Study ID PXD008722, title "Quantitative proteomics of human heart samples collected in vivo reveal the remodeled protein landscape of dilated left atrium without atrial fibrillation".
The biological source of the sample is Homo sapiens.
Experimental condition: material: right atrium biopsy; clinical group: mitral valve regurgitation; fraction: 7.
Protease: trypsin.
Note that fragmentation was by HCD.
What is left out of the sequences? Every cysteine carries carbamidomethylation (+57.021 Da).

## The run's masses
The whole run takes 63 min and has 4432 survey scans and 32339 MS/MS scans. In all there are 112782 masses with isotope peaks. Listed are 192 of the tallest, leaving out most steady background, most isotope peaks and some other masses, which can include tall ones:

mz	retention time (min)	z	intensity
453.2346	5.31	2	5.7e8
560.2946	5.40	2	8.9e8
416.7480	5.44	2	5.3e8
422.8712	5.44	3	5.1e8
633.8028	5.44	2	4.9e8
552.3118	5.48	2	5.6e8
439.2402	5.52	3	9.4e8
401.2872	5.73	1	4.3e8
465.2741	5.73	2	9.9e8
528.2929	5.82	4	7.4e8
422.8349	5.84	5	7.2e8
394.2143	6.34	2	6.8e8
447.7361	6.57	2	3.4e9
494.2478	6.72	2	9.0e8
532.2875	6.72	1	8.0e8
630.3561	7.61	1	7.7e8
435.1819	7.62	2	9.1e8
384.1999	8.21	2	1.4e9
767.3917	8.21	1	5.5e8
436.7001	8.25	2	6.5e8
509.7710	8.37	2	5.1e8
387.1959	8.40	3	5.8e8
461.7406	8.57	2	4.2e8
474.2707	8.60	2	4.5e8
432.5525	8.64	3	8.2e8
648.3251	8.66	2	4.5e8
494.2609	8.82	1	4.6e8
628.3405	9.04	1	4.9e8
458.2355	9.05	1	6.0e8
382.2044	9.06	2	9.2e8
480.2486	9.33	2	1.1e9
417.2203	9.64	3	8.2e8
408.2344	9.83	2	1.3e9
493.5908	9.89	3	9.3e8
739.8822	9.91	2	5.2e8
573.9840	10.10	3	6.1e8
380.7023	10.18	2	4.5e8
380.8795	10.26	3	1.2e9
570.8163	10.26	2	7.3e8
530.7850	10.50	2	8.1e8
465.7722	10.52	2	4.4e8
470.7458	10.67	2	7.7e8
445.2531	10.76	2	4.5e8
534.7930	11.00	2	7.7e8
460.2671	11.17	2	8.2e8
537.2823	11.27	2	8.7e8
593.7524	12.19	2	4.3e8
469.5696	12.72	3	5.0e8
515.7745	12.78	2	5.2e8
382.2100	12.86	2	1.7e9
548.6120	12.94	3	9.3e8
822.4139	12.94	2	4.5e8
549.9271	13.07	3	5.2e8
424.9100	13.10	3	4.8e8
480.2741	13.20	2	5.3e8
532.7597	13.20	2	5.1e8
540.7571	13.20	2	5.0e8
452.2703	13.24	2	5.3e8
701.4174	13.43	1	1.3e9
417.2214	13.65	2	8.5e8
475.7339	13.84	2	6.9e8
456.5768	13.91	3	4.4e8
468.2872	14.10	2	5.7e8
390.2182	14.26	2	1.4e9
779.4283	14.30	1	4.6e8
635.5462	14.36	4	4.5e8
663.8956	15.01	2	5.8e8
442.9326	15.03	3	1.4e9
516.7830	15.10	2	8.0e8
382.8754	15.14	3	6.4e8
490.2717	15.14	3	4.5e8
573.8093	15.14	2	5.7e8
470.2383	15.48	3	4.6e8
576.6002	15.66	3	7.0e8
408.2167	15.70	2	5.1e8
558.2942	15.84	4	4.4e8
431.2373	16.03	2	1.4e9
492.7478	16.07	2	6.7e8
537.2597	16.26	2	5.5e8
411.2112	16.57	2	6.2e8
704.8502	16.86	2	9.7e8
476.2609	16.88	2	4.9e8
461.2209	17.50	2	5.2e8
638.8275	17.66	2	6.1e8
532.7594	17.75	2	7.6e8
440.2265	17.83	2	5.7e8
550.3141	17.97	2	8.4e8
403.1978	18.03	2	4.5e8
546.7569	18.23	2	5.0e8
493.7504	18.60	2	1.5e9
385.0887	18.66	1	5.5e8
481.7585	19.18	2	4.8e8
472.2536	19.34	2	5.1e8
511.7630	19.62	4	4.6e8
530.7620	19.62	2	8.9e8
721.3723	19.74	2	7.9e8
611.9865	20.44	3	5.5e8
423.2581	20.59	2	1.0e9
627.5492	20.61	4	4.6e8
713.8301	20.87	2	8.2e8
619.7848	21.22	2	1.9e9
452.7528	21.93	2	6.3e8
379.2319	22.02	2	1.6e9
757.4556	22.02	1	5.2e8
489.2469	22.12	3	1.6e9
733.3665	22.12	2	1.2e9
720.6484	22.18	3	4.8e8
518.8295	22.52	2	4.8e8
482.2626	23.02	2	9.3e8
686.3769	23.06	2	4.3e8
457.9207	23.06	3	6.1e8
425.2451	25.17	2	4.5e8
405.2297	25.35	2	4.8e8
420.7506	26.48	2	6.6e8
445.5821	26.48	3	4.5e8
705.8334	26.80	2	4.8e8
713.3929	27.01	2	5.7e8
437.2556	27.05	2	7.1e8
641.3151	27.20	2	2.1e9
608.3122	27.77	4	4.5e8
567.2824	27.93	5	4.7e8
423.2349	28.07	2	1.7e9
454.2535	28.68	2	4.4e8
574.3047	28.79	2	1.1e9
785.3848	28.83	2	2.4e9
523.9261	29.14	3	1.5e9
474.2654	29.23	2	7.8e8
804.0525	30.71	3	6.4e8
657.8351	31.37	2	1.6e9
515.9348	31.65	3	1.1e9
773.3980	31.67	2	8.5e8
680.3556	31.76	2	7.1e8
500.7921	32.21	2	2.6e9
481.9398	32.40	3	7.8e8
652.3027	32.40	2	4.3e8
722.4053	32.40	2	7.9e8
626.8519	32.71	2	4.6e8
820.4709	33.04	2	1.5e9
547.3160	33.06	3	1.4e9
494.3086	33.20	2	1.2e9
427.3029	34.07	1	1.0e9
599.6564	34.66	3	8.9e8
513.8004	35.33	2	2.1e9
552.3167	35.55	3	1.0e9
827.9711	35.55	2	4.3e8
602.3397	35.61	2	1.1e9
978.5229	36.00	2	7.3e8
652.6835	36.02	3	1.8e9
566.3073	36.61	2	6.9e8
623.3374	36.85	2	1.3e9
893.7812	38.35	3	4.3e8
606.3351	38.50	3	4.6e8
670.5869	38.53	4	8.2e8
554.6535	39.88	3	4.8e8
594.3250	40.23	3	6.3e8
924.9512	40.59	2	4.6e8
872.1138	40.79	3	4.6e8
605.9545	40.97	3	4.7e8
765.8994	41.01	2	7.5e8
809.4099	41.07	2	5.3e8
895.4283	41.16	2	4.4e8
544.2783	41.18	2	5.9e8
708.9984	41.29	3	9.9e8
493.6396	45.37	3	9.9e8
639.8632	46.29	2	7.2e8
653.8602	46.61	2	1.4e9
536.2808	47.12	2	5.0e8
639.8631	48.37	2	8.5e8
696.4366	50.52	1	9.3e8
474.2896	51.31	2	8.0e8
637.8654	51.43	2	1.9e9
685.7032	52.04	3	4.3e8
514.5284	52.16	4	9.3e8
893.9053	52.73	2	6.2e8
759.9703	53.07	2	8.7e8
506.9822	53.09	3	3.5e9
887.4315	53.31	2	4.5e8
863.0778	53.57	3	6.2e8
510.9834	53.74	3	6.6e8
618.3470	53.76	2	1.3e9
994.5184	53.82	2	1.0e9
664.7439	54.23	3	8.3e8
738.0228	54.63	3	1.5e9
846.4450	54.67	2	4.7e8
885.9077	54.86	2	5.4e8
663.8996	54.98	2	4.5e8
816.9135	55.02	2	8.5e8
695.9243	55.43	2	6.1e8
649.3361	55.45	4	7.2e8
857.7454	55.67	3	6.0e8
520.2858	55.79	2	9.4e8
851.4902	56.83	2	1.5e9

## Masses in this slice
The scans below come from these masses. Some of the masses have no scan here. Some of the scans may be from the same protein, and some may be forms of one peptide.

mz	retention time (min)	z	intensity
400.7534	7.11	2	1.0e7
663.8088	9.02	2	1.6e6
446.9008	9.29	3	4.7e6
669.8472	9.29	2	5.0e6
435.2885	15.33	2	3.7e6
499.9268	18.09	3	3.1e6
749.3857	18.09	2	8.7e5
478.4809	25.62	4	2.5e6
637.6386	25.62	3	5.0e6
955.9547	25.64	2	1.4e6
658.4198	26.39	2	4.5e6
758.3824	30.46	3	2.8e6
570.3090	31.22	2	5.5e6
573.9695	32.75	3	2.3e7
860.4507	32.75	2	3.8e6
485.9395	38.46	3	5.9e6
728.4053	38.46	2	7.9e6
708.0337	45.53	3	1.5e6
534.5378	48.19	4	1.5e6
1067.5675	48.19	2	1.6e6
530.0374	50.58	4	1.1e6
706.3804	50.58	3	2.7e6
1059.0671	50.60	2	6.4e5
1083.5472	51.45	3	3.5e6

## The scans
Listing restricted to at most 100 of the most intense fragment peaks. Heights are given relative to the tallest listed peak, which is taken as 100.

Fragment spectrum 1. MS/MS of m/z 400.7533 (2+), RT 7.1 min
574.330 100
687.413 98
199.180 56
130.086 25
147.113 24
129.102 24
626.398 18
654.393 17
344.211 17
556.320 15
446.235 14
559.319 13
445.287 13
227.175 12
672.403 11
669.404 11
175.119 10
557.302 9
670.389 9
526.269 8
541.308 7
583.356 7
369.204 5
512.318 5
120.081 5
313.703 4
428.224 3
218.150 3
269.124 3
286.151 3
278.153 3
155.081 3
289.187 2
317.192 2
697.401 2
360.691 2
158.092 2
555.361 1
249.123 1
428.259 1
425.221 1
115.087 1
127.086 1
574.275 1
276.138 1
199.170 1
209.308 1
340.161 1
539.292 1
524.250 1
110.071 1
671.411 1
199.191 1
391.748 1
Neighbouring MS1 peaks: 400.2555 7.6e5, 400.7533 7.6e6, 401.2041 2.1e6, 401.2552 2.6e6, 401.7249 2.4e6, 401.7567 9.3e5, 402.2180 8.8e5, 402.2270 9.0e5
Best match: LLERAAK, 99%
Source protein: ATP synthase F(1) complex subunit alpha, mitochondrial (ATP5F1A, P25705)
Ions assigned: 574.330 -> y5 | 687.413 -> y6 | 199.180 -> a2 | 130.086 -> y1-NH3 | 147.113 -> y1 | 129.102 -> y1-H2O | 626.398 -> a6 | 654.393 -> b6 | 344.211 -> y6²⁺ | 556.320 -> y5-H2O | 445.287 -> y4 | 227.175 -> b2 | 669.404 -> y6-H2O | 557.302 -> y5-NH3 | 670.389 -> y6-NH3 | 583.356 -> b5 | 512.318 -> b4 | 428.224 -> int ERAA | 218.150 -> y2 | 286.151 -> int ER | 289.187 -> y3 | 555.361 -> a5 | 428.259 -> y4-NH3 | 391.748 -> p-H2O²⁺

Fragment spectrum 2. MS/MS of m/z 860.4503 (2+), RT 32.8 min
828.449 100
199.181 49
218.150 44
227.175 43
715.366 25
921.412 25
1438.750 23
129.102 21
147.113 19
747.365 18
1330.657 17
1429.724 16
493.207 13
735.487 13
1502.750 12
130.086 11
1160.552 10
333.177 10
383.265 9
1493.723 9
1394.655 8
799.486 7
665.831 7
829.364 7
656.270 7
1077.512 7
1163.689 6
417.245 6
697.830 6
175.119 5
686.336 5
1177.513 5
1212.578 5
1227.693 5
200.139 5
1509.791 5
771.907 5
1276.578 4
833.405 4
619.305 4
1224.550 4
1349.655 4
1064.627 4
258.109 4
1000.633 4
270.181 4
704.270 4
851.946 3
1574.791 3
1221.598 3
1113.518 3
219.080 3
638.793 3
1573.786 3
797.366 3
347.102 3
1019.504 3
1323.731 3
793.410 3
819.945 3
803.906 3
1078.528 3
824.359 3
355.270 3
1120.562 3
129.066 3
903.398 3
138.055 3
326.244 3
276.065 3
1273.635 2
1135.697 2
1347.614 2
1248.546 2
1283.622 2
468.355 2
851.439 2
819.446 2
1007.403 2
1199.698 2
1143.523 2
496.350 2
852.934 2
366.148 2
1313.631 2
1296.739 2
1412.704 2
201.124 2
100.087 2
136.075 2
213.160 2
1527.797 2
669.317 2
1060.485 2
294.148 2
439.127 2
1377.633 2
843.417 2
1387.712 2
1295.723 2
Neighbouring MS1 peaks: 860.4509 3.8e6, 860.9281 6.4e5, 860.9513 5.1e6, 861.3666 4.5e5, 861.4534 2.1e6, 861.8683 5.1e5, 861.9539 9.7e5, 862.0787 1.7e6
Best match: LIVGLM(ox)RPPAYCDAK, 99%
Source protein: Annexin A6 (ANXA6, P08133)
Ions assigned: 828.449 -> p-CH4SO²⁺ | 199.181 -> a2 | 218.150 -> y2 | 227.175 -> b2 | 715.366 -> y13-CH4SO²⁺ | 921.412 -> y8 | 1438.750 -> b13-CH4SO | 129.102 -> y1-H2O | 147.113 -> y1 | 747.365 -> y13²⁺ | 1330.657 -> y12-CH4SO | 1429.724 -> y13-CH4SO | 493.207 -> y4 | 735.487 -> b7-CH4SO | 1502.750 -> b13 | 130.086 -> y1-NH3 | 1160.552 -> y10-CH4SO | 333.177 -> y3 | 383.265 -> b4 | 1493.723 -> y13 | 1394.655 -> y12 | 799.486 -> b7 | 665.831 -> y12-CH4SO²⁺ | 656.270 -> y5 | 1077.512 -> y9 | 1163.689 -> b11-CH4SO | 697.830 -> y12²⁺ | 1227.693 -> b11 | 200.139 -> y2-H2O | 1509.791 -> b14-CH4SO | 771.907 -> y14-CH4SO²⁺ | 1224.550 -> y10 | 1064.627 -> b10 | 1000.633 -> b10-CH4SO | 270.181 -> int IVG | 704.270 -> int PPAYCD | 851.946 -> p-H2O²⁺+i | 1574.791 -> b14+i | 1573.786 -> b14 | 347.102 -> int CDA | 1323.731 -> b12-CH4SO | 803.906 -> y14²⁺ | 824.359 -> y7 | 355.270 -> a4 | 903.398 -> y8-H2O | 326.244 -> b3 | 276.065 -> int CD | 1273.635 -> y11-CH4SO | 468.355 -> a5 | 851.439 -> p-H2O²⁺ | 1199.698 -> a11 | 496.350 -> b5 | 201.124 -> y2-NH3 | 136.075 -> Y immonium | 213.160 -> int IV | 669.317 -> y11²⁺ | 1060.485 -> y9-NH3 | 439.127 -> int YCD | 1377.633 -> y12-NH3 | 1387.712 -> b12

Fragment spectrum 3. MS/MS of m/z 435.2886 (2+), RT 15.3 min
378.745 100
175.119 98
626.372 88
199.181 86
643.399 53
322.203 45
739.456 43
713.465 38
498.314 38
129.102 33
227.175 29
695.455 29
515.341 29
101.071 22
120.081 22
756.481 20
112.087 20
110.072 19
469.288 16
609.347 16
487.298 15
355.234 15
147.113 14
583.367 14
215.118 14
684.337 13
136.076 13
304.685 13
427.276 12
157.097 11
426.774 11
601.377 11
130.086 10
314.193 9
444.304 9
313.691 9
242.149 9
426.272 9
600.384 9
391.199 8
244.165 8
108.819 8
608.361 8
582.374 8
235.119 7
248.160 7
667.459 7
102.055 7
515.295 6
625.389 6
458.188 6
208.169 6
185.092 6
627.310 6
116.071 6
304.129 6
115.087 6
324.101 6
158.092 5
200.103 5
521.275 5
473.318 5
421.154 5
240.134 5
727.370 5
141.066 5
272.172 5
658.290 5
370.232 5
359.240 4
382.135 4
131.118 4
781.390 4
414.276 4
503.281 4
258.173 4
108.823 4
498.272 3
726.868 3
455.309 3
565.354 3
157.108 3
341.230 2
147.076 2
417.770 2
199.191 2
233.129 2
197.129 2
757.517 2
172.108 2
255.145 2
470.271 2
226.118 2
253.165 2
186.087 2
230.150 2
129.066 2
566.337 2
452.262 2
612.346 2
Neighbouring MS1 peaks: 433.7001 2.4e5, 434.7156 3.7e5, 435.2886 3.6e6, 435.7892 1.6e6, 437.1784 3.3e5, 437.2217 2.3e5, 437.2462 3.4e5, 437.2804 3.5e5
Best match: ILQALRR, 95%
Source protein: Amyloid beta precursor like protein 2 (APLP2, Q06481)
Ions assigned: 378.745 -> y6²⁺ | 175.119 -> y1 | 626.372 -> y5-NH3 | 199.181 -> a2 | 643.399 -> y5 | 322.203 -> y5²⁺ | 739.456 -> y6-NH3 | 498.314 -> y4-NH3 | 227.175 -> b2 | 695.455 -> b6 | 515.341 -> y4 | 101.071 -> Q immonium | 756.481 -> y6 | 112.087 -> R-NH3 immonium | 469.288 -> int QALR | 355.234 -> b3 | 427.276 -> y3-NH3 | 426.774 -> p-NH3²⁺ | 314.193 -> y2-NH3 | 444.304 -> y3 | 313.691 -> y5-NH3²⁺ | 242.149 -> int LQ | 426.272 -> b4 | 667.459 -> a6 | 158.092 -> y1-NH3 | 200.103 -> int QA | 370.232 -> y6-NH3²⁺ | 258.173 -> y4²⁺ | 157.108 -> y1-H2O | 341.230 -> int ALR | 172.108 -> int QA-CO

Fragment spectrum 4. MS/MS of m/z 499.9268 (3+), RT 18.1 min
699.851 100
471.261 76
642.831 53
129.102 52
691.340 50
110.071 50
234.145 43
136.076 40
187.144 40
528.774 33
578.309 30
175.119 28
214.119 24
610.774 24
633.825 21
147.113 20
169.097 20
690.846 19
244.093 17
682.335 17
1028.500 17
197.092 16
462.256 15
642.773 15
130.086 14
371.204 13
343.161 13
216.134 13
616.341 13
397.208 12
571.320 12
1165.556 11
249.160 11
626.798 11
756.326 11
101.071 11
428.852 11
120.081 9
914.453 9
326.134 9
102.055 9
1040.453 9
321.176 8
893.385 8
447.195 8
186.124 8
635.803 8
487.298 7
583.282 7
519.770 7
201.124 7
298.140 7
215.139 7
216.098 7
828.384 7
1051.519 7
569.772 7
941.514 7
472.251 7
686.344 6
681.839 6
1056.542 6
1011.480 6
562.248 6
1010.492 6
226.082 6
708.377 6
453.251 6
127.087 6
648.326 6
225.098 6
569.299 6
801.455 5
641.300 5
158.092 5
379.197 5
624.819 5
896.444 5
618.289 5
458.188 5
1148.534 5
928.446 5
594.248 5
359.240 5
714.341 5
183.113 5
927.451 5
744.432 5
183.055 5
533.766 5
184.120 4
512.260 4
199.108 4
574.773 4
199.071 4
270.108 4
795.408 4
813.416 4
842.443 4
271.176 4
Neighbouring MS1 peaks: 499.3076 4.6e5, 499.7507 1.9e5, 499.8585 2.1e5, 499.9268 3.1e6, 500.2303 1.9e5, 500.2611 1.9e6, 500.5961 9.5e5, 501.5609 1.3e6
Best match: VNEVDVRDVTHSK, 99%
Source protein: Disks large homolog 1 (DLG1, Q12959)
Ions assigned: 699.851 -> y12²⁺ | 471.261 -> y8²⁺ | 642.831 -> y11²⁺ | 129.102 -> y1-H2O | 691.340 -> y12-NH3²⁺ | 110.071 -> H immonium | 234.145 -> y2 | 528.774 -> y9²⁺ | 578.309 -> y10²⁺ | 214.119 -> b2 | 633.825 -> y11-H2O²⁺ | 147.113 -> y1 | 690.846 -> y12-H2O²⁺ | 244.093 -> int NE | 197.092 -> b2-NH3 | 462.256 -> y8-H2O²⁺ | 130.086 -> y1-NH3 | 371.204 -> y3 | 343.161 -> b3 | 216.134 -> y2-H2O | 571.320 -> y5 | 326.134 -> b3-NH3 | 102.055 -> E immonium | 186.124 -> a2 | 519.770 -> y9-H2O²⁺ | 201.124 -> int VT | 216.098 -> int NE-CO | 941.514 -> y8 | 472.251 -> y4 | 686.344 -> y6 | 1056.542 -> y9 | 226.082 -> int NE-H2O | 225.098 -> int HS | 569.299 -> y10-H2O²⁺ | 458.188 -> int NEVD | 928.446 -> b8+i | 183.113 -> int VT-H2O | 927.451 -> b8 | 842.443 -> y7

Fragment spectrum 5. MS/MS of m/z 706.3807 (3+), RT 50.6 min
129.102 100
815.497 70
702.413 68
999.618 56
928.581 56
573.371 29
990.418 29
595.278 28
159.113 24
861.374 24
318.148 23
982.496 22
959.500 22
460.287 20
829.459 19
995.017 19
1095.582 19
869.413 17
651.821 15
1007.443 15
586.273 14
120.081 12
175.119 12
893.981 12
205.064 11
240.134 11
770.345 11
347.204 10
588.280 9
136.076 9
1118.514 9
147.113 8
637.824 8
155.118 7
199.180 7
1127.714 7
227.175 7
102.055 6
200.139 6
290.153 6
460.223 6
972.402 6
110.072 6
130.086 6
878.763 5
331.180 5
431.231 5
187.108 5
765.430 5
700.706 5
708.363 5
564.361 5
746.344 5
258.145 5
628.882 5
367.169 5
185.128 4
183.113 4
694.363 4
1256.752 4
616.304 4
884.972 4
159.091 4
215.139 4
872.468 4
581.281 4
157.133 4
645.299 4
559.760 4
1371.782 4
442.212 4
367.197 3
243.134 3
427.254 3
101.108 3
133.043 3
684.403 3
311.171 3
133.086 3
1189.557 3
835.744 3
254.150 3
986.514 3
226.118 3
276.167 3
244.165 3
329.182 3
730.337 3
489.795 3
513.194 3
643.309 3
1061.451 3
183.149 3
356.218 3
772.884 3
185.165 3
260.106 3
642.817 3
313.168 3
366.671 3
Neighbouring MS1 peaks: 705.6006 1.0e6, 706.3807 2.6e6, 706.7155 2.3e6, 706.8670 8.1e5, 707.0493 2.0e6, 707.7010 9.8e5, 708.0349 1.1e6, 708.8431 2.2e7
Best match: KAMEGAGTDEKALIEILATR, 99%
Source protein: Annexin A6 (ANXA6, P08133)
Ions assigned: 815.497 -> y7 | 702.413 -> y6 | 999.618 -> y9 | 928.581 -> y8 | 573.371 -> y5 | 990.418 -> b10 | 595.278 -> b12²⁺ | 861.374 -> b9 | 959.500 -> y18²⁺ | 460.287 -> y4 | 829.459 -> y16²⁺ | 995.017 -> y19²⁺ | 651.821 -> b13²⁺ | 586.273 -> b12-H2O²⁺ | 175.119 -> y1 | 893.981 -> y17²⁺ | 240.134 -> int EK-H2O | 347.204 -> y3 | 588.280 -> b6 | 1118.514 -> b11 | 199.180 -> int LI-CO | 1127.714 -> y10 | 227.175 -> int LI | 102.055 -> E immonium | 200.139 -> b2 | 460.223 -> b4 | 972.402 -> b10-H2O | 331.180 -> b3 | 765.430 -> y14²⁺ | 700.706 -> p-NH3³⁺ | 708.363 -> b14²⁺ | 564.361 -> y10²⁺ | 746.344 -> b8 | 258.145 -> int EK | 628.882 -> y11²⁺ | 185.128 -> int AL | 183.113 -> b2-NH3 | 1256.752 -> y11 | 884.972 -> y17-H2O²⁺ | 215.139 -> int IE-CO | 157.133 -> int AL-CO | 645.299 -> b7 | 559.760 -> b11²⁺ | 1371.782 -> y12 | 442.212 -> b4-H2O | 243.134 -> int IE | 427.254 -> int ALIE | 101.108 -> a1 | 684.403 -> y6-H2O | 311.171 -> int EKA-H2O | 1189.557 -> b12 | 986.514 -> y19-NH3²⁺ | 276.167 -> y2 | 329.182 -> int EKA | 643.309 -> b13-NH3²⁺ | 356.218 -> int LIE | 772.884 -> b15²⁺ | 642.817 -> b13-H2O²⁺ | 313.168 -> b3-H2O

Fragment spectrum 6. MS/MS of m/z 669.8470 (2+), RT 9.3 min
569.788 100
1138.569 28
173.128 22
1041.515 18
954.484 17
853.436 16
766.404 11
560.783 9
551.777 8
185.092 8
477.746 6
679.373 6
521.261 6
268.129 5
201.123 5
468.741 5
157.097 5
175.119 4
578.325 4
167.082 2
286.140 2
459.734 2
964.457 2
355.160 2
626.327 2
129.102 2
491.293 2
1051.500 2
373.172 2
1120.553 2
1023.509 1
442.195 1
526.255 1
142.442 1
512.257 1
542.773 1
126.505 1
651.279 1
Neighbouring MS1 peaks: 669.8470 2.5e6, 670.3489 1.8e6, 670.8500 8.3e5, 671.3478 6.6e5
Best match: SLPSTSSTSSTKR, 99%
Source protein: Nuclear factor 1 A-type (NFIA, Q12857)
Ions assigned: 569.788 -> y11²⁺ | 1138.569 -> y11 | 173.128 -> a2 | 1041.515 -> y10 | 954.484 -> y9 | 853.436 -> y8 | 766.404 -> y7 | 560.783 -> y11-H2O²⁺ | 185.092 -> int PS | 477.746 -> y9²⁺ | 679.373 -> y6 | 521.261 -> y10²⁺ | 268.129 -> int PST-H2O | 201.123 -> b2 | 468.741 -> y9-H2O²⁺ | 157.097 -> int PS-CO | 175.119 -> y1 | 578.325 -> y5 | 167.082 -> int PS-H2O | 286.140 -> int PST | 626.327 -> y12²⁺ | 491.293 -> y4 | 373.172 -> int PSTS | 1120.553 -> y11-H2O | 1023.509 -> y10-H2O | 512.257 -> y10-H2O²⁺

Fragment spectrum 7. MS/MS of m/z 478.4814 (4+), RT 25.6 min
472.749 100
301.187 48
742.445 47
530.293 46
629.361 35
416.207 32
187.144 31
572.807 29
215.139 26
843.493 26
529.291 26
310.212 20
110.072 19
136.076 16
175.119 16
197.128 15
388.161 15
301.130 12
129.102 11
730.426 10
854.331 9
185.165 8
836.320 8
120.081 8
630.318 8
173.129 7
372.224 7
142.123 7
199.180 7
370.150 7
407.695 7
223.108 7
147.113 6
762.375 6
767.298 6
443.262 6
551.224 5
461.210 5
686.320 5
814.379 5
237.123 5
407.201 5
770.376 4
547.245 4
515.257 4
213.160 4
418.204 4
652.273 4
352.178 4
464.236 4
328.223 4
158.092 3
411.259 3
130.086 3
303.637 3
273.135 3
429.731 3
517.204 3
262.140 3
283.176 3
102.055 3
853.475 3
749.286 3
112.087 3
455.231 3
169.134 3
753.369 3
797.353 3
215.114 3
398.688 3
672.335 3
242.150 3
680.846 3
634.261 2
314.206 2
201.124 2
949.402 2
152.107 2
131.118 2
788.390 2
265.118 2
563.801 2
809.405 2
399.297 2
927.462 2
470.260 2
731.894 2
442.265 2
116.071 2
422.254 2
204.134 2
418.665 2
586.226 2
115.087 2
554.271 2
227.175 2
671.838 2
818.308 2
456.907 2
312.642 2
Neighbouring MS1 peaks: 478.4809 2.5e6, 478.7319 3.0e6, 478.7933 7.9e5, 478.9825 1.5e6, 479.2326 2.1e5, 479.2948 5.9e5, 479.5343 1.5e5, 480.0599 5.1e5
Best match: SYHYTDSLLQRENER, 99%
Source protein: Synemin (SYNM, O15061)
Ions assigned: 472.749 -> y7²⁺ | 416.207 -> y6²⁺ | 572.807 -> y9²⁺ | 529.291 -> y8²⁺ | 110.072 -> H immonium | 136.076 -> Y immonium | 175.119 -> y1 | 388.161 -> b3 | 301.130 -> int YH | 854.331 -> b7 | 836.320 -> b7-H2O | 630.318 -> y10²⁺ | 173.129 -> int SL-CO | 199.180 -> int LL-CO | 370.150 -> b3-H2O | 407.695 -> y6-NH3²⁺ | 223.108 -> a2 | 762.375 -> y12²⁺ | 767.298 -> b6 | 551.224 -> b4 | 686.320 -> y5-NH3 | 814.379 -> y6-NH3 | 237.123 -> int YT-CO | 407.201 -> y6-H2O²⁺ | 547.245 -> y4 | 418.204 -> y3 | 652.273 -> b5 | 352.178 -> y5²⁺ | 464.236 -> y7-NH3²⁺ | 158.092 -> y1-NH3 | 273.135 -> int YH-CO | 517.204 -> int HYTD | 102.055 -> E immonium | 749.286 -> b6-H2O | 112.087 -> R-NH3 immonium | 753.369 -> y12-H2O²⁺ | 672.335 -> y11-NH3²⁺ | 242.150 -> int LQ | 680.846 -> y11²⁺ | 634.261 -> b5-H2O | 314.206 -> int SLL | 201.124 -> int SL | 949.402 -> b8-H2O | 265.118 -> int YT | 563.801 -> y9-H2O²⁺ | 927.462 -> y7-NH3 | 442.265 -> int SLLQ | 418.665 -> b7-H2O²⁺ | 554.271 -> y13³⁺ | 227.175 -> int LL | 671.838 -> y11-H2O²⁺
Probably mixed in: ITLVSAAPGK (2+), giving 147.113 -> y1 | 204.134 -> y2 | 215.139 -> b2 | 301.187 -> y3 | 328.223 -> b3 | 372.224 -> y4 | 443.262 -> y5 | 530.293 -> y6 | 629.361 -> y7 | 742.445 -> y8 | 843.493 -> y9

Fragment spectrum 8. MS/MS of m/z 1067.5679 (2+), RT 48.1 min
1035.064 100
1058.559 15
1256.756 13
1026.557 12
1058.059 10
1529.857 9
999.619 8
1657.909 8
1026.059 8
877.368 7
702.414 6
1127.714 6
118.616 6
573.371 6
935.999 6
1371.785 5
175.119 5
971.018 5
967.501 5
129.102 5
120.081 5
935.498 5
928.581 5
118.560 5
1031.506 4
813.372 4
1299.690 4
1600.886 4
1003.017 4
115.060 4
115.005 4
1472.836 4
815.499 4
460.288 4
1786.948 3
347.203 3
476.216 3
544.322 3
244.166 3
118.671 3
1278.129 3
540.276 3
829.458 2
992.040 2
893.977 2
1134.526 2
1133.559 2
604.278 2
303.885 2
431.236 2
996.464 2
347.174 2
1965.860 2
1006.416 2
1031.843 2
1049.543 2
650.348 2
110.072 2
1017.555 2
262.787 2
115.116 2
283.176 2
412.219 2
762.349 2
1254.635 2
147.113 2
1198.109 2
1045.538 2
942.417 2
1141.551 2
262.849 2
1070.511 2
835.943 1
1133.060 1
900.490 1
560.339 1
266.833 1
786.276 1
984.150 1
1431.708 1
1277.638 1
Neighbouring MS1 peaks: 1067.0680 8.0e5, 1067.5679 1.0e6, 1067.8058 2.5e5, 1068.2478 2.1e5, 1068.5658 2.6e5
Best match: KAM(ox)EGAGTDEKALIEILATR at M+1, 99%
Source protein: Annexin A6 (ANXA6, P08133)
Ions assigned: 1035.064 -> p-CH4SO²⁺ | 1058.559 -> p-NH3²⁺ | 1256.756 -> y11 | 1058.059 -> p-H2O²⁺ | 1529.857 -> y14 | 999.619 -> y9 | 1657.909 -> y16 | 877.368 -> b9 | 702.414 -> y6 | 1127.714 -> y10 | 573.371 -> y5 | 935.999 -> y18-CH4SO²⁺+i | 1371.785 -> y12 | 175.119 -> y1 | 971.018 -> y19-CH4SO²⁺ | 967.501 -> y18²⁺ | 935.498 -> y18-CH4SO²⁺ | 928.581 -> y8 | 813.372 -> b9-CH4SO | 1600.886 -> y15 | 1003.017 -> y19²⁺ | 1472.836 -> y13 | 815.499 -> y7 | 460.288 -> y4 | 347.203 -> y3 | 476.216 -> b4 | 540.276 -> b6-CH4SO | 829.458 -> y16²⁺ | 604.278 -> b6 | 347.174 -> b3 | 1006.416 -> b10 | 283.176 -> b3-CH4SO | 412.219 -> b4-CH4SO | 762.349 -> b8 | 1254.635 -> b13-CH4SO | 942.417 -> b10-CH4SO | 1141.551 -> b12-CH4SO | 1070.511 -> b11-CH4SO | 1431.708 -> b14

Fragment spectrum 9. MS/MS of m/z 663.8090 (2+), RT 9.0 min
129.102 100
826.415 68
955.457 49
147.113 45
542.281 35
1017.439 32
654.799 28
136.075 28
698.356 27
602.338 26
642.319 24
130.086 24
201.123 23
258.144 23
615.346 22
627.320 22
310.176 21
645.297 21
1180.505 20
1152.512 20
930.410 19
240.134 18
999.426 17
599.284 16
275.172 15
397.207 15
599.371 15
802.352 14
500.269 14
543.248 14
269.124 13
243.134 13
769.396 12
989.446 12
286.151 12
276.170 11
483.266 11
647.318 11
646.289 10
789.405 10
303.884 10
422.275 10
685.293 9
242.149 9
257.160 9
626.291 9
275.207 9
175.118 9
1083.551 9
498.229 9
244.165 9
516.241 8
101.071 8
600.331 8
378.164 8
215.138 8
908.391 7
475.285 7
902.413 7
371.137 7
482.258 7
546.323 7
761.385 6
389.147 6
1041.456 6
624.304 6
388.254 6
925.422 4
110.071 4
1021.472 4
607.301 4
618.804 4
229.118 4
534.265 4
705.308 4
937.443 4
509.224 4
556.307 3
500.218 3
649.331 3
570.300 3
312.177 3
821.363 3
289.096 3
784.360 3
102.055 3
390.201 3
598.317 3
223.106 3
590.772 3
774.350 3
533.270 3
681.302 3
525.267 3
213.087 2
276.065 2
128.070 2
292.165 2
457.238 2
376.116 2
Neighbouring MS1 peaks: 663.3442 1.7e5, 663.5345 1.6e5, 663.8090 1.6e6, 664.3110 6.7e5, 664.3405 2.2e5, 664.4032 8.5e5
Best match: Q(deam)RQEVCQSYK, 99%
Source protein: Annexin A6 (ANXA6, P08133)
Ions assigned: 129.102 -> y1-H2O | 147.113 -> y1 | 1017.439 -> b8 | 654.799 -> p-H2O²⁺ | 136.075 -> Y immonium | 642.319 -> b5 | 130.086 -> y1-NH3 | 310.176 -> y2 | 1180.505 -> b9 | 1152.512 -> a9 | 930.410 -> b7 | 999.426 -> b8-H2O | 599.284 -> y9²⁺ | 397.207 -> y3 | 802.352 -> b6 | 543.248 -> b4 | 269.124 -> b2-NH3 | 989.446 -> a8 | 286.151 -> b2 | 685.293 -> y5 | 101.071 -> Q immonium | 902.413 -> a7 | 371.137 -> int EVC-H2O | 389.147 -> int EVC | 1041.456 -> y8 | 624.304 -> b5-H2O | 509.224 -> b8²⁺ | 500.218 -> b8-H2O²⁺ | 784.360 -> y6 | 102.055 -> a1 | 590.772 -> y9-NH3²⁺ | 774.350 -> a6 | 525.267 -> y4 | 292.165 -> y2-H2O

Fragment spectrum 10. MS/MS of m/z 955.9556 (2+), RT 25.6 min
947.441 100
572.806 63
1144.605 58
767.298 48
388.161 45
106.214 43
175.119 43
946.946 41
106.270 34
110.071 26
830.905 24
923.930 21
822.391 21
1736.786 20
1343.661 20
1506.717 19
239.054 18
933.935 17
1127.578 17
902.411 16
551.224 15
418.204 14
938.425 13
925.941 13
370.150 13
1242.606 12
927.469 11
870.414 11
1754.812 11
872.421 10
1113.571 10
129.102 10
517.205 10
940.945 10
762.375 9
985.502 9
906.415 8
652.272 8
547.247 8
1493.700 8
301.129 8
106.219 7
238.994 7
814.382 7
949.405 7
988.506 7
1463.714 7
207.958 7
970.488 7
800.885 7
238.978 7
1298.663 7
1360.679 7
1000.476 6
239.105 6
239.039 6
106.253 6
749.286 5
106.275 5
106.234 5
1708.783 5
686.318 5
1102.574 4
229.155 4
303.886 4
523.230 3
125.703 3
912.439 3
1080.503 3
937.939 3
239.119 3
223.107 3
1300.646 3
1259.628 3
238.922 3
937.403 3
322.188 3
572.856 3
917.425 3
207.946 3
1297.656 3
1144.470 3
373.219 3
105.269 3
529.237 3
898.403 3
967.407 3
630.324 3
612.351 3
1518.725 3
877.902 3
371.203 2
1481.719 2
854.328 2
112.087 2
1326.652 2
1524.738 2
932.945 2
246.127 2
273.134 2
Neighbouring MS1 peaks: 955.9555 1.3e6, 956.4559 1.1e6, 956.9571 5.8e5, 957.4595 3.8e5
Same neutral mass as scan 7, in a different charge state and at about the same time. The peaks in common include scan 7's b6, b7, y1, y3, y4, y9²⁺, y10²⁺ and y12²⁺.
Best match: SYHYTDSLLQRENER, 99%
Source protein: Synemin (SYNM, O15061)
Ions assigned: 947.441 -> p-NH3²⁺ | 572.806 -> y9²⁺ | 1144.605 -> y9 | 767.298 -> b6 | 388.161 -> b3 | 175.119 -> y1 | 946.946 -> p-H2O²⁺ | 110.071 -> H immonium | 830.905 -> y13²⁺ | 822.391 -> y13-NH3²⁺ | 1736.786 -> b14 | 1343.661 -> y11-NH3 | 1506.717 -> y12-NH3 | 1127.578 -> y9-NH3 | 551.224 -> b4 | 418.204 -> y3 | 370.150 -> b3-H2O | 1242.606 -> y10-NH3 | 927.469 -> y7-NH3 | 517.205 -> int HYTD | 762.375 -> y12²⁺ | 652.272 -> b5 | 547.247 -> y4 | 1493.700 -> b12 | 301.129 -> int YH | 814.382 -> y6-NH3 | 949.405 -> b8-H2O | 1360.679 -> y11 | 749.286 -> b6-H2O | 1708.783 -> a14 | 686.318 -> y5-NH3 | 523.230 -> a4 | 912.439 -> y14²⁺ | 1080.503 -> b9 | 223.107 -> a2 | 1259.628 -> y10 | 529.237 -> y4-H2O | 967.407 -> b8 | 630.324 -> y10²⁺ | 854.328 -> b7 | 112.087 -> R-NH3 immonium | 273.134 -> int YH-CO

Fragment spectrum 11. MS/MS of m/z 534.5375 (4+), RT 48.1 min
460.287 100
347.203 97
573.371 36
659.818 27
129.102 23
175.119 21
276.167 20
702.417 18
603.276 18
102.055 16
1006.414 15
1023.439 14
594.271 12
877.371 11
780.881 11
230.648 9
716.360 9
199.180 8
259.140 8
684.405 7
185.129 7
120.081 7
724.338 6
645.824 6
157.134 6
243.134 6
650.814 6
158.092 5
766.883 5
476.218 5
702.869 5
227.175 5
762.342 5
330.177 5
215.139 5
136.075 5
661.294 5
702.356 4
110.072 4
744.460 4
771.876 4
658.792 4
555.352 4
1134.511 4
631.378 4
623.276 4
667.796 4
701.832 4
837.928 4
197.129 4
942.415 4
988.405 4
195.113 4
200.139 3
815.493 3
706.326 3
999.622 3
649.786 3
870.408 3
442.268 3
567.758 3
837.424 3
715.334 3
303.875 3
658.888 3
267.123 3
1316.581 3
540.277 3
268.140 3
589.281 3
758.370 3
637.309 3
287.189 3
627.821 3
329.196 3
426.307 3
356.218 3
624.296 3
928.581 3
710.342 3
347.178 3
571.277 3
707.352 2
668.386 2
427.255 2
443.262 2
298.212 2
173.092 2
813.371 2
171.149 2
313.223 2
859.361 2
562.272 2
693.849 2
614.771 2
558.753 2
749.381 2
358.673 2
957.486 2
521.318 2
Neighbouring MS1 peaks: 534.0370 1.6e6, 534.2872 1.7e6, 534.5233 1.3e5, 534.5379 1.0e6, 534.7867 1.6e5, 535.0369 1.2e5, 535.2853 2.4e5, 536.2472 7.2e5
Best match: KAM(ox)EGAGTDEKALIEILATR at M+2, 99%
Source protein: Annexin A6 (ANXA6, P08133)
Ions assigned: 460.287 -> y4 | 347.203 -> y3 | 573.371 -> y5 | 659.818 -> b13²⁺ | 175.119 -> y1 | 276.167 -> y2 | 702.417 -> y6 | 603.276 -> b12²⁺ | 102.055 -> E immonium | 1006.414 -> b10 | 594.271 -> b12-H2O²⁺ | 877.371 -> b9 | 780.881 -> b15²⁺ | 230.648 -> y4²⁺ | 716.360 -> b14²⁺ | 199.180 -> int LI-CO | 259.140 -> y2-NH3 | 684.405 -> y6-H2O | 185.129 -> int AL | 157.134 -> int AL-CO | 243.134 -> int IE | 650.814 -> b13-H2O²⁺ | 158.092 -> y1-NH3 | 476.218 -> b4 | 227.175 -> int LI | 762.342 -> b8 | 330.177 -> y3-NH3 | 215.139 -> int IE-CO | 661.294 -> b7 | 771.876 -> b15-H2O²⁺ | 1134.511 -> b11 | 837.928 -> b16²⁺+i | 942.415 -> b10-CH4SO | 988.405 -> b10-H2O | 200.139 -> b2 | 815.493 -> y7 | 999.622 -> y9 | 442.268 -> int EKAL | 567.758 -> b11²⁺ | 837.424 -> b16²⁺ | 267.123 -> b5²⁺ | 540.277 -> b6-CH4SO | 287.189 -> y5²⁺ | 329.196 -> y3-H2O | 426.307 -> int KALI | 356.218 -> int LIE | 928.581 -> y8 | 347.178 -> b3 | 707.352 -> b14-H2O²⁺ | 427.255 -> int ALIE | 443.262 -> y4-NH3 | 298.212 -> int ALI | 173.092 -> int AT | 813.371 -> b9-CH4SO | 313.223 -> int KAL | 859.361 -> b9-H2O | 558.753 -> b11-H2O²⁺

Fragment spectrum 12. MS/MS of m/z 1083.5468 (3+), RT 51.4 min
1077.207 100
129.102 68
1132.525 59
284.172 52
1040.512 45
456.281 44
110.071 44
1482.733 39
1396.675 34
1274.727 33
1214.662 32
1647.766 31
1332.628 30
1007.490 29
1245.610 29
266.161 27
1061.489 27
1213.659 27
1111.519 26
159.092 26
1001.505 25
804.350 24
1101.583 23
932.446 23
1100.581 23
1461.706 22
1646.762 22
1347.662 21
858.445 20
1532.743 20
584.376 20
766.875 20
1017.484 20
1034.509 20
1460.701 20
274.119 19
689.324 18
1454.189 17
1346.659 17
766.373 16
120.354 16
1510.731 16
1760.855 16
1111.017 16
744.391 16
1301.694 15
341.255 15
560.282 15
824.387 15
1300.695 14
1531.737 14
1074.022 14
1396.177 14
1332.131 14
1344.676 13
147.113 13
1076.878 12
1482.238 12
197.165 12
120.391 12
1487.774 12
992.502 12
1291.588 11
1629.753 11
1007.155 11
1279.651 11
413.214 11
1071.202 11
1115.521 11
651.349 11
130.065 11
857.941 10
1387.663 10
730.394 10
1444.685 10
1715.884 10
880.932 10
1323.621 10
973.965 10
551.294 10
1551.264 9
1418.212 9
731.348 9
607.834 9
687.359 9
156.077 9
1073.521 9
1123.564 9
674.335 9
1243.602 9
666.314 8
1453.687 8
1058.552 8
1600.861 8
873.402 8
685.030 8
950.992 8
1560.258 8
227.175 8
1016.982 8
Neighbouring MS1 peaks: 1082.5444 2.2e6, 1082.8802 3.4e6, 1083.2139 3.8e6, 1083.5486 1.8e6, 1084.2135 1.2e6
Best match: ELGTEKVITEISQTWATMKFSYEVHYR at M+2, 60%
Source protein: Dynein axonemal heavy chain 11 (DNAH11, Q96DT5), if the peptide is right
Ions assigned: 1077.207 -> p-NH3³⁺ | 110.071 -> H immonium | 1214.662 -> b11+i | 1245.610 -> y20²⁺ | 1213.659 -> b11 | 159.092 -> W immonium | 1001.505 -> b18-NH3²⁺ | 1101.583 -> b10+i | 1100.581 -> b10 | 1461.706 -> y11+i | 858.445 -> b15²⁺ | 1532.743 -> y12+i | 766.875 -> y12²⁺+i | 1017.484 -> y16²⁺ | 1460.701 -> y11 | 766.373 -> y12²⁺ | 1301.694 -> b12+i | 341.255 -> int KVI | 1300.695 -> b12 | 1531.737 -> y12 | 1074.022 -> y17²⁺ | 1076.878 -> p-H2O³⁺ | 1715.884 -> b15 | 973.965 -> y15²⁺

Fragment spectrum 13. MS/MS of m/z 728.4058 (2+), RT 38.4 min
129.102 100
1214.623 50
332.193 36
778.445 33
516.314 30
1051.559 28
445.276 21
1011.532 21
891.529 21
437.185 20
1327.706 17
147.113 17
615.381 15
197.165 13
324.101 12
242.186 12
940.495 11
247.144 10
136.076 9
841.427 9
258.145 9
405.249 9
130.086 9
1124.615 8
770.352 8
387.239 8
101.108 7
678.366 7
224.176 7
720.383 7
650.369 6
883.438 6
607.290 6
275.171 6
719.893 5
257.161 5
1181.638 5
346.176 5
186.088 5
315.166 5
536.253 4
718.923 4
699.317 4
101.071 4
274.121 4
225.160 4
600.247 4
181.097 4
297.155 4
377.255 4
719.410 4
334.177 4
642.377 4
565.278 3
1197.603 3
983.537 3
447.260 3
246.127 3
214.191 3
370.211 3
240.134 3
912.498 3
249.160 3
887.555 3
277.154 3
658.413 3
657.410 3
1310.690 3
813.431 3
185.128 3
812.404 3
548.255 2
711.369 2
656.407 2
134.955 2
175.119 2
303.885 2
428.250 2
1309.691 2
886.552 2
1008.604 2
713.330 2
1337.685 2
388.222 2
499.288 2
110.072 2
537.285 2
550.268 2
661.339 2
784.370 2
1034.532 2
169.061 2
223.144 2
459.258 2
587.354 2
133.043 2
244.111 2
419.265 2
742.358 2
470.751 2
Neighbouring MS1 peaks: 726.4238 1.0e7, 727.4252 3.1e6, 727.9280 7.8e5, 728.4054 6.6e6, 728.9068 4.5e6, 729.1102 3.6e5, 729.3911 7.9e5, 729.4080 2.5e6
Best match: KLYCIYVAIGQK, 99%
Source protein: ATP synthase F(1) complex subunit alpha, mitochondrial (ATP5F1A, P25705)
Ions assigned: 129.102 -> y1-H2O | 1214.623 -> y10 | 332.193 -> y3 | 778.445 -> y7 | 516.314 -> y5 | 1051.559 -> y9 | 445.276 -> y4 | 1011.532 -> b8 | 891.529 -> y8 | 437.185 -> int LYC | 1327.706 -> y11 | 147.113 -> y1 | 615.381 -> y6 | 324.101 -> int YC | 242.186 -> b2 | 940.495 -> b7 | 136.076 -> Y immonium | 841.427 -> b6 | 258.145 -> y2-NH3 | 405.249 -> b3 | 130.086 -> y1-NH3 | 1124.615 -> b9 | 387.239 -> b3-H2O | 101.108 -> a1 | 678.366 -> b5 | 224.176 -> b2-H2O | 650.369 -> a5 | 275.171 -> y2 | 719.893 -> p-NH3²⁺ | 257.161 -> y2-H2O | 1181.638 -> b10 | 186.088 -> int GQ | 315.166 -> y3-NH3 | 536.253 -> int CIYV | 101.071 -> Q immonium | 274.121 -> int CI | 225.160 -> b2-NH3 | 600.247 -> int YCIY | 377.255 -> a3 | 334.177 -> int YVA | 565.278 -> b4 | 1197.603 -> y10-NH3 | 983.537 -> a8 | 447.260 -> int IYVA | 246.127 -> int CI-CO | 214.191 -> a2 | 912.498 -> a7 | 249.160 -> int LY-CO | 277.154 -> int LY | 1310.690 -> y11-NH3 | 813.431 -> a6 | 185.128 -> int AI | 548.255 -> b4-NH3 | 428.250 -> y4-NH3 | 1309.691 -> b11 | 388.222 -> b3-NH3 | 499.288 -> y5-NH3 | 537.285 -> a4 | 550.268 -> int LYCI | 661.339 -> b5-NH3 | 1034.532 -> y9-NH3 | 133.043 -> C(cam) immonium | 470.751 -> b7²⁺

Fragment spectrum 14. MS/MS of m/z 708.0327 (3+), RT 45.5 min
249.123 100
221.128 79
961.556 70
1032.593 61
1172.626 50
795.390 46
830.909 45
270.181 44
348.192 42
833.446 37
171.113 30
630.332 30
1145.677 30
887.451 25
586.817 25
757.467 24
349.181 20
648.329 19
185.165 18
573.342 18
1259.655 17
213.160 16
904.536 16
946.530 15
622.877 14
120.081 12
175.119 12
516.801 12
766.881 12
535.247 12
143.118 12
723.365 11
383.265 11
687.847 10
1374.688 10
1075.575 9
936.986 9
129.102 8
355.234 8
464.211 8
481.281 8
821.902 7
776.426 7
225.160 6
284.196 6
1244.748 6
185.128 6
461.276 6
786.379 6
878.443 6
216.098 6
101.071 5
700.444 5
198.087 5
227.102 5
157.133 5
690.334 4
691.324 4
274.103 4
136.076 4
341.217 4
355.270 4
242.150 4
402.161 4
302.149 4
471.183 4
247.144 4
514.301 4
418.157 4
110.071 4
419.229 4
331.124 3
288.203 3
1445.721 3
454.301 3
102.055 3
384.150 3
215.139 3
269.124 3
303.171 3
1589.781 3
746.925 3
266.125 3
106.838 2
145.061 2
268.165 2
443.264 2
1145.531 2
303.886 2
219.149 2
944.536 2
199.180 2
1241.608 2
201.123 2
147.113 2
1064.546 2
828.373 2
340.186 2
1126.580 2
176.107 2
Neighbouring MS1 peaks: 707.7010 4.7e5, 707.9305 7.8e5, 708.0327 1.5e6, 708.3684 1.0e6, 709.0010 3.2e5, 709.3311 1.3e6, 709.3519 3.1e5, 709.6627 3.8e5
Best match: TFVLAGSADSPELGKLADSSR at M+1, 99%
Source protein: Synemin (SYNM, O15061)
Ions assigned: 249.123 -> b2 | 221.128 -> a2 | 1172.626 -> y11 | 795.390 -> y16²⁺ | 830.909 -> y17²⁺ | 348.192 -> b3 | 833.446 -> y8 | 171.113 -> int LG | 630.332 -> y12²⁺ | 887.451 -> y18²⁺ | 586.817 -> y11²⁺ | 349.181 -> y3 | 648.329 -> y6 | 185.165 -> int VL-CO | 1259.655 -> y12 | 213.160 -> int VL | 946.530 -> y9 | 120.081 -> F immonium | 175.119 -> y1 | 766.881 -> y15²⁺ | 535.247 -> y5 | 143.118 -> int LG-CO | 723.365 -> y14²⁺ | 687.847 -> y13²⁺ | 1374.688 -> y13 | 1075.575 -> y10 | 936.986 -> y19²⁺ | 464.211 -> y4 | 821.902 -> y17-H2O²⁺ | 776.426 -> y7 | 284.196 -> int VLA | 185.128 -> int LA | 461.276 -> b4 | 786.379 -> y16-H2O²⁺ | 878.443 -> b18-NH3²⁺ | 216.098 -> int AGS | 198.087 -> int AGS-H2O | 227.102 -> int PE | 157.133 -> int LA-CO | 274.103 -> int SAD | 341.217 -> int VLAG | 242.150 -> int LAG | 247.144 -> int FV | 514.301 -> b5-H2O | 331.124 -> int GSAD | 1445.721 -> y14 | 102.055 -> E immonium | 1589.781 -> y16 | 145.061 -> int GS | 443.264 -> b4-H2O | 219.149 -> int FV-CO | 340.186 -> int PEL

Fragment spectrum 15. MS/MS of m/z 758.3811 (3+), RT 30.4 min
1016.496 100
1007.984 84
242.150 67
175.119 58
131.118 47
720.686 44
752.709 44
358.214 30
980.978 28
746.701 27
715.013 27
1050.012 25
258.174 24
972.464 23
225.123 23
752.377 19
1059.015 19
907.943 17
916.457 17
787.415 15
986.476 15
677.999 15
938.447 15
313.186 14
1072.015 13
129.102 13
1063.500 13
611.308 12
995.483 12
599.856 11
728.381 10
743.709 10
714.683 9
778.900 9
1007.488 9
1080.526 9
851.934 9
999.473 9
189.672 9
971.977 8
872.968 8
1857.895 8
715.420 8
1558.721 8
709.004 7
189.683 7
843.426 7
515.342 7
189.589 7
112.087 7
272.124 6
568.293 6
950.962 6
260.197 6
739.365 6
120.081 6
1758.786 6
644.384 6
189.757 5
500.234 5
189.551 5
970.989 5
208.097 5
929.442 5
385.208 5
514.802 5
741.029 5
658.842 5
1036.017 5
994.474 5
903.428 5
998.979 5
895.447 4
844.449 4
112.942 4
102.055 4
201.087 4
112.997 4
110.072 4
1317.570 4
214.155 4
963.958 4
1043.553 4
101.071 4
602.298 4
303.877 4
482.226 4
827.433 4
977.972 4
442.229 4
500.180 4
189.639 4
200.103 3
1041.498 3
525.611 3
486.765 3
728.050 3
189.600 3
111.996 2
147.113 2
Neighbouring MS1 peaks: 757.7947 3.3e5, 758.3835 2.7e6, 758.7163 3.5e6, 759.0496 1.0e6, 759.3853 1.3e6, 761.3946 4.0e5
Best match: LQAEEETRLCAQEAEALRR, 99%
Source protein: Synemin (SYNM, O15061)
Ions assigned: 1016.496 -> y17²⁺ | 1007.984 -> y17-NH3²⁺ | 242.150 -> b2 | 175.119 -> y1 | 720.686 -> y18³⁺ | 752.709 -> p-NH3³⁺ | 358.214 -> y6²⁺ | 980.978 -> y16²⁺ | 1050.012 -> b18²⁺ | 258.174 -> y4²⁺ | 972.464 -> y16-NH3²⁺ | 225.123 -> b2-NH3 | 752.377 -> p-H2O³⁺ | 907.943 -> y15-NH3²⁺ | 916.457 -> y15²⁺ | 787.415 -> y13²⁺ | 677.999 -> y17³⁺ | 313.186 -> b3 | 1072.015 -> y18-NH3²⁺ | 728.381 -> y12-NH3²⁺ | 778.900 -> y13-NH3²⁺ | 1007.488 -> y17-H2O²⁺ | 1080.526 -> y18²⁺ | 851.934 -> y14²⁺ | 715.420 -> y6 | 1558.721 -> b13 | 843.426 -> y14-NH3²⁺ | 515.342 -> y4 | 112.087 -> R-NH3 immonium | 272.124 -> int AEA | 1758.786 -> b15 | 644.384 -> y5 | 385.208 -> int AEAL | 658.842 -> y11²⁺ | 102.055 -> E immonium | 201.087 -> int AE | 214.155 -> a2 | 1043.553 -> y9 | 101.071 -> Q immonium | 602.298 -> y10²⁺ | 827.433 -> y7-NH3 | 442.229 -> b4 | 200.103 -> int QA | 1041.498 -> b18-NH3²⁺ | 486.765 -> y8²⁺

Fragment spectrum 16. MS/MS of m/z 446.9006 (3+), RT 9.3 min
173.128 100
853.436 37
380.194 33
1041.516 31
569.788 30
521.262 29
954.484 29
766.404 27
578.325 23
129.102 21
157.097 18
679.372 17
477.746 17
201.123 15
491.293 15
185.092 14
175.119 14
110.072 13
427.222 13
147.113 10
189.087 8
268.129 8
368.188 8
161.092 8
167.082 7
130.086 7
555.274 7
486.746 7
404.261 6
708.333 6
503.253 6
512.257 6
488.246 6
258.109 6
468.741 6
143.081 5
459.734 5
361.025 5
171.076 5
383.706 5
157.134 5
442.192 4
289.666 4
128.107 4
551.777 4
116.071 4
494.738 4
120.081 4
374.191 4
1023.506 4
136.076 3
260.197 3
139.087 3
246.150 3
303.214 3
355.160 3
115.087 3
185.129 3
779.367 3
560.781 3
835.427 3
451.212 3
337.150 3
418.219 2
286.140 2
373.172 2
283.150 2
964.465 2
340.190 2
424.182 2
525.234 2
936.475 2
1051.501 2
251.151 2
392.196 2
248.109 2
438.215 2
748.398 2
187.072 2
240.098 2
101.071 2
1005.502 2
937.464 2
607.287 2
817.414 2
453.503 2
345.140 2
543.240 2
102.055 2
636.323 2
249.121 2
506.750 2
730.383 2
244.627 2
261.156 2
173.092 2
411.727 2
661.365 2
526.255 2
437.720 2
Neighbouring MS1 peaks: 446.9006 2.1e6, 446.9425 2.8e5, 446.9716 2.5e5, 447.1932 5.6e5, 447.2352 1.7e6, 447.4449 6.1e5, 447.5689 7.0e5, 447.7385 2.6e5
The same neutral mass as scan 6, at another charge and at about the same time. The peaks in common include scan 6's y6, y7, y8, y9, y9²⁺, y10, y10²⁺ and y11²⁺.
Best match: SLPSTSSTSSTKR, 99%
Source protein: Nuclear factor 1 A-type (NFIA, Q12857)
Ions assigned: 173.128 -> a2 | 853.436 -> y8 | 380.194 -> y11³⁺ | 1041.516 -> y10 | 569.788 -> y11²⁺ | 521.262 -> y10²⁺ | 954.484 -> y9 | 766.404 -> y7 | 578.325 -> y5 | 157.097 -> int PS-CO | 679.372 -> y6 | 477.746 -> y9²⁺ | 201.123 -> b2 | 491.293 -> y4 | 185.092 -> int PS | 175.119 -> y1 | 427.222 -> y8²⁺ | 189.087 -> int ST | 268.129 -> int PST-H2O | 161.092 -> int ST-CO | 167.082 -> int PS-H2O | 555.274 -> b6-H2O | 404.261 -> y3 | 512.257 -> y10-H2O²⁺ | 468.741 -> y9-H2O²⁺ | 171.076 -> int ST-H2O | 383.706 -> y7²⁺ | 289.666 -> y5²⁺ | 1023.506 -> y10-H2O | 246.150 -> y4²⁺ | 303.214 -> y2 | 560.781 -> y11-H2O²⁺ | 835.427 -> y8-H2O | 418.219 -> y8-H2O²⁺ | 286.140 -> int PST | 373.172 -> int PSTS | 340.190 -> y6²⁺ | 936.475 -> y9-H2O | 748.398 -> y7-H2O | 937.464 -> y9-NH3 | 661.365 -> y6-H2O

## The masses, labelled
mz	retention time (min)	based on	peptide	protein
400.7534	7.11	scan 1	LLERAAK	ATP5F1A
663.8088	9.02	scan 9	Q(deam)RQEVCQSYK	ANXA6
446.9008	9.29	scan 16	SLPSTSSTSSTKR	NFIA
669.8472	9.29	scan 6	SLPSTSSTSSTKR	NFIA
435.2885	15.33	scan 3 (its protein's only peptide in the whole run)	ILQALRR	APLP2 (rests on one peptide)
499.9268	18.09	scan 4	VNEVDVRDVTHSK	DLG1
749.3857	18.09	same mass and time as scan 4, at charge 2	VNEVDVRDVTHSK	DLG1
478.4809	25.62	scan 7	SYHYTDSLLQRENER	SYNM
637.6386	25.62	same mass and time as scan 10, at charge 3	SYHYTDSLLQRENER	SYNM
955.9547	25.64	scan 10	SYHYTDSLLQRENER	SYNM
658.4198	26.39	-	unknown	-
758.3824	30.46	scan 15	LQAEEETRLCAQEAEALRR	SYNM
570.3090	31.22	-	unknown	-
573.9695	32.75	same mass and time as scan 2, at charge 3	LIVGLM(ox)RPPAYCDAK	ANXA6
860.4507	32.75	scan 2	LIVGLM(ox)RPPAYCDAK	ANXA6
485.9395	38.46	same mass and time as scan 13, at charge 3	KLYCIYVAIGQK	ATP5F1A
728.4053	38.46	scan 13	KLYCIYVAIGQK	ATP5F1A
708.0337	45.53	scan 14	TFVLAGSADSPELGKLADSSR at M+1	SYNM
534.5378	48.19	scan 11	KAM(ox)EGAGTDEKALIEILATR at M+2	ANXA6
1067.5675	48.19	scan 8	KAM(ox)EGAGTDEKALIEILATR at M+1	ANXA6
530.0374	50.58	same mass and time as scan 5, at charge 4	KAMEGAGTDEKALIEILATR	ANXA6
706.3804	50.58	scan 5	KAMEGAGTDEKALIEILATR	ANXA6
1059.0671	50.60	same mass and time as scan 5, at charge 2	KAMEGAGTDEKALIEILATR	ANXA6
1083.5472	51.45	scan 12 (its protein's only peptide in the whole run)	ELGTEKVITEISQTWATMKFSYEVHYR at M+2 (uncertain)	DNAH11, if the peptide is right (rests on one peptide)

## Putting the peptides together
- Scans 1 and 13: 2 peptides of ATP synthase F(1) complex subunit alpha, mitochondrial (ATP5F1A, P25705). These scans cover residues 241-252 and 348-354 of its 553 residues.
- Scans 2, 5, 8, 9 and 11: 3 peptides of Annexin A6 (ANXA6, P08133). These scans cover residues 54-63, 85-99 and 446-465 of its 673 residues.
- Scans 7, 10, 14 and 15: 3 peptides of Synemin (SYNM, O15061). These scans cover residues 221-239, 341-355 and 1426-1446 of its 1565 residues.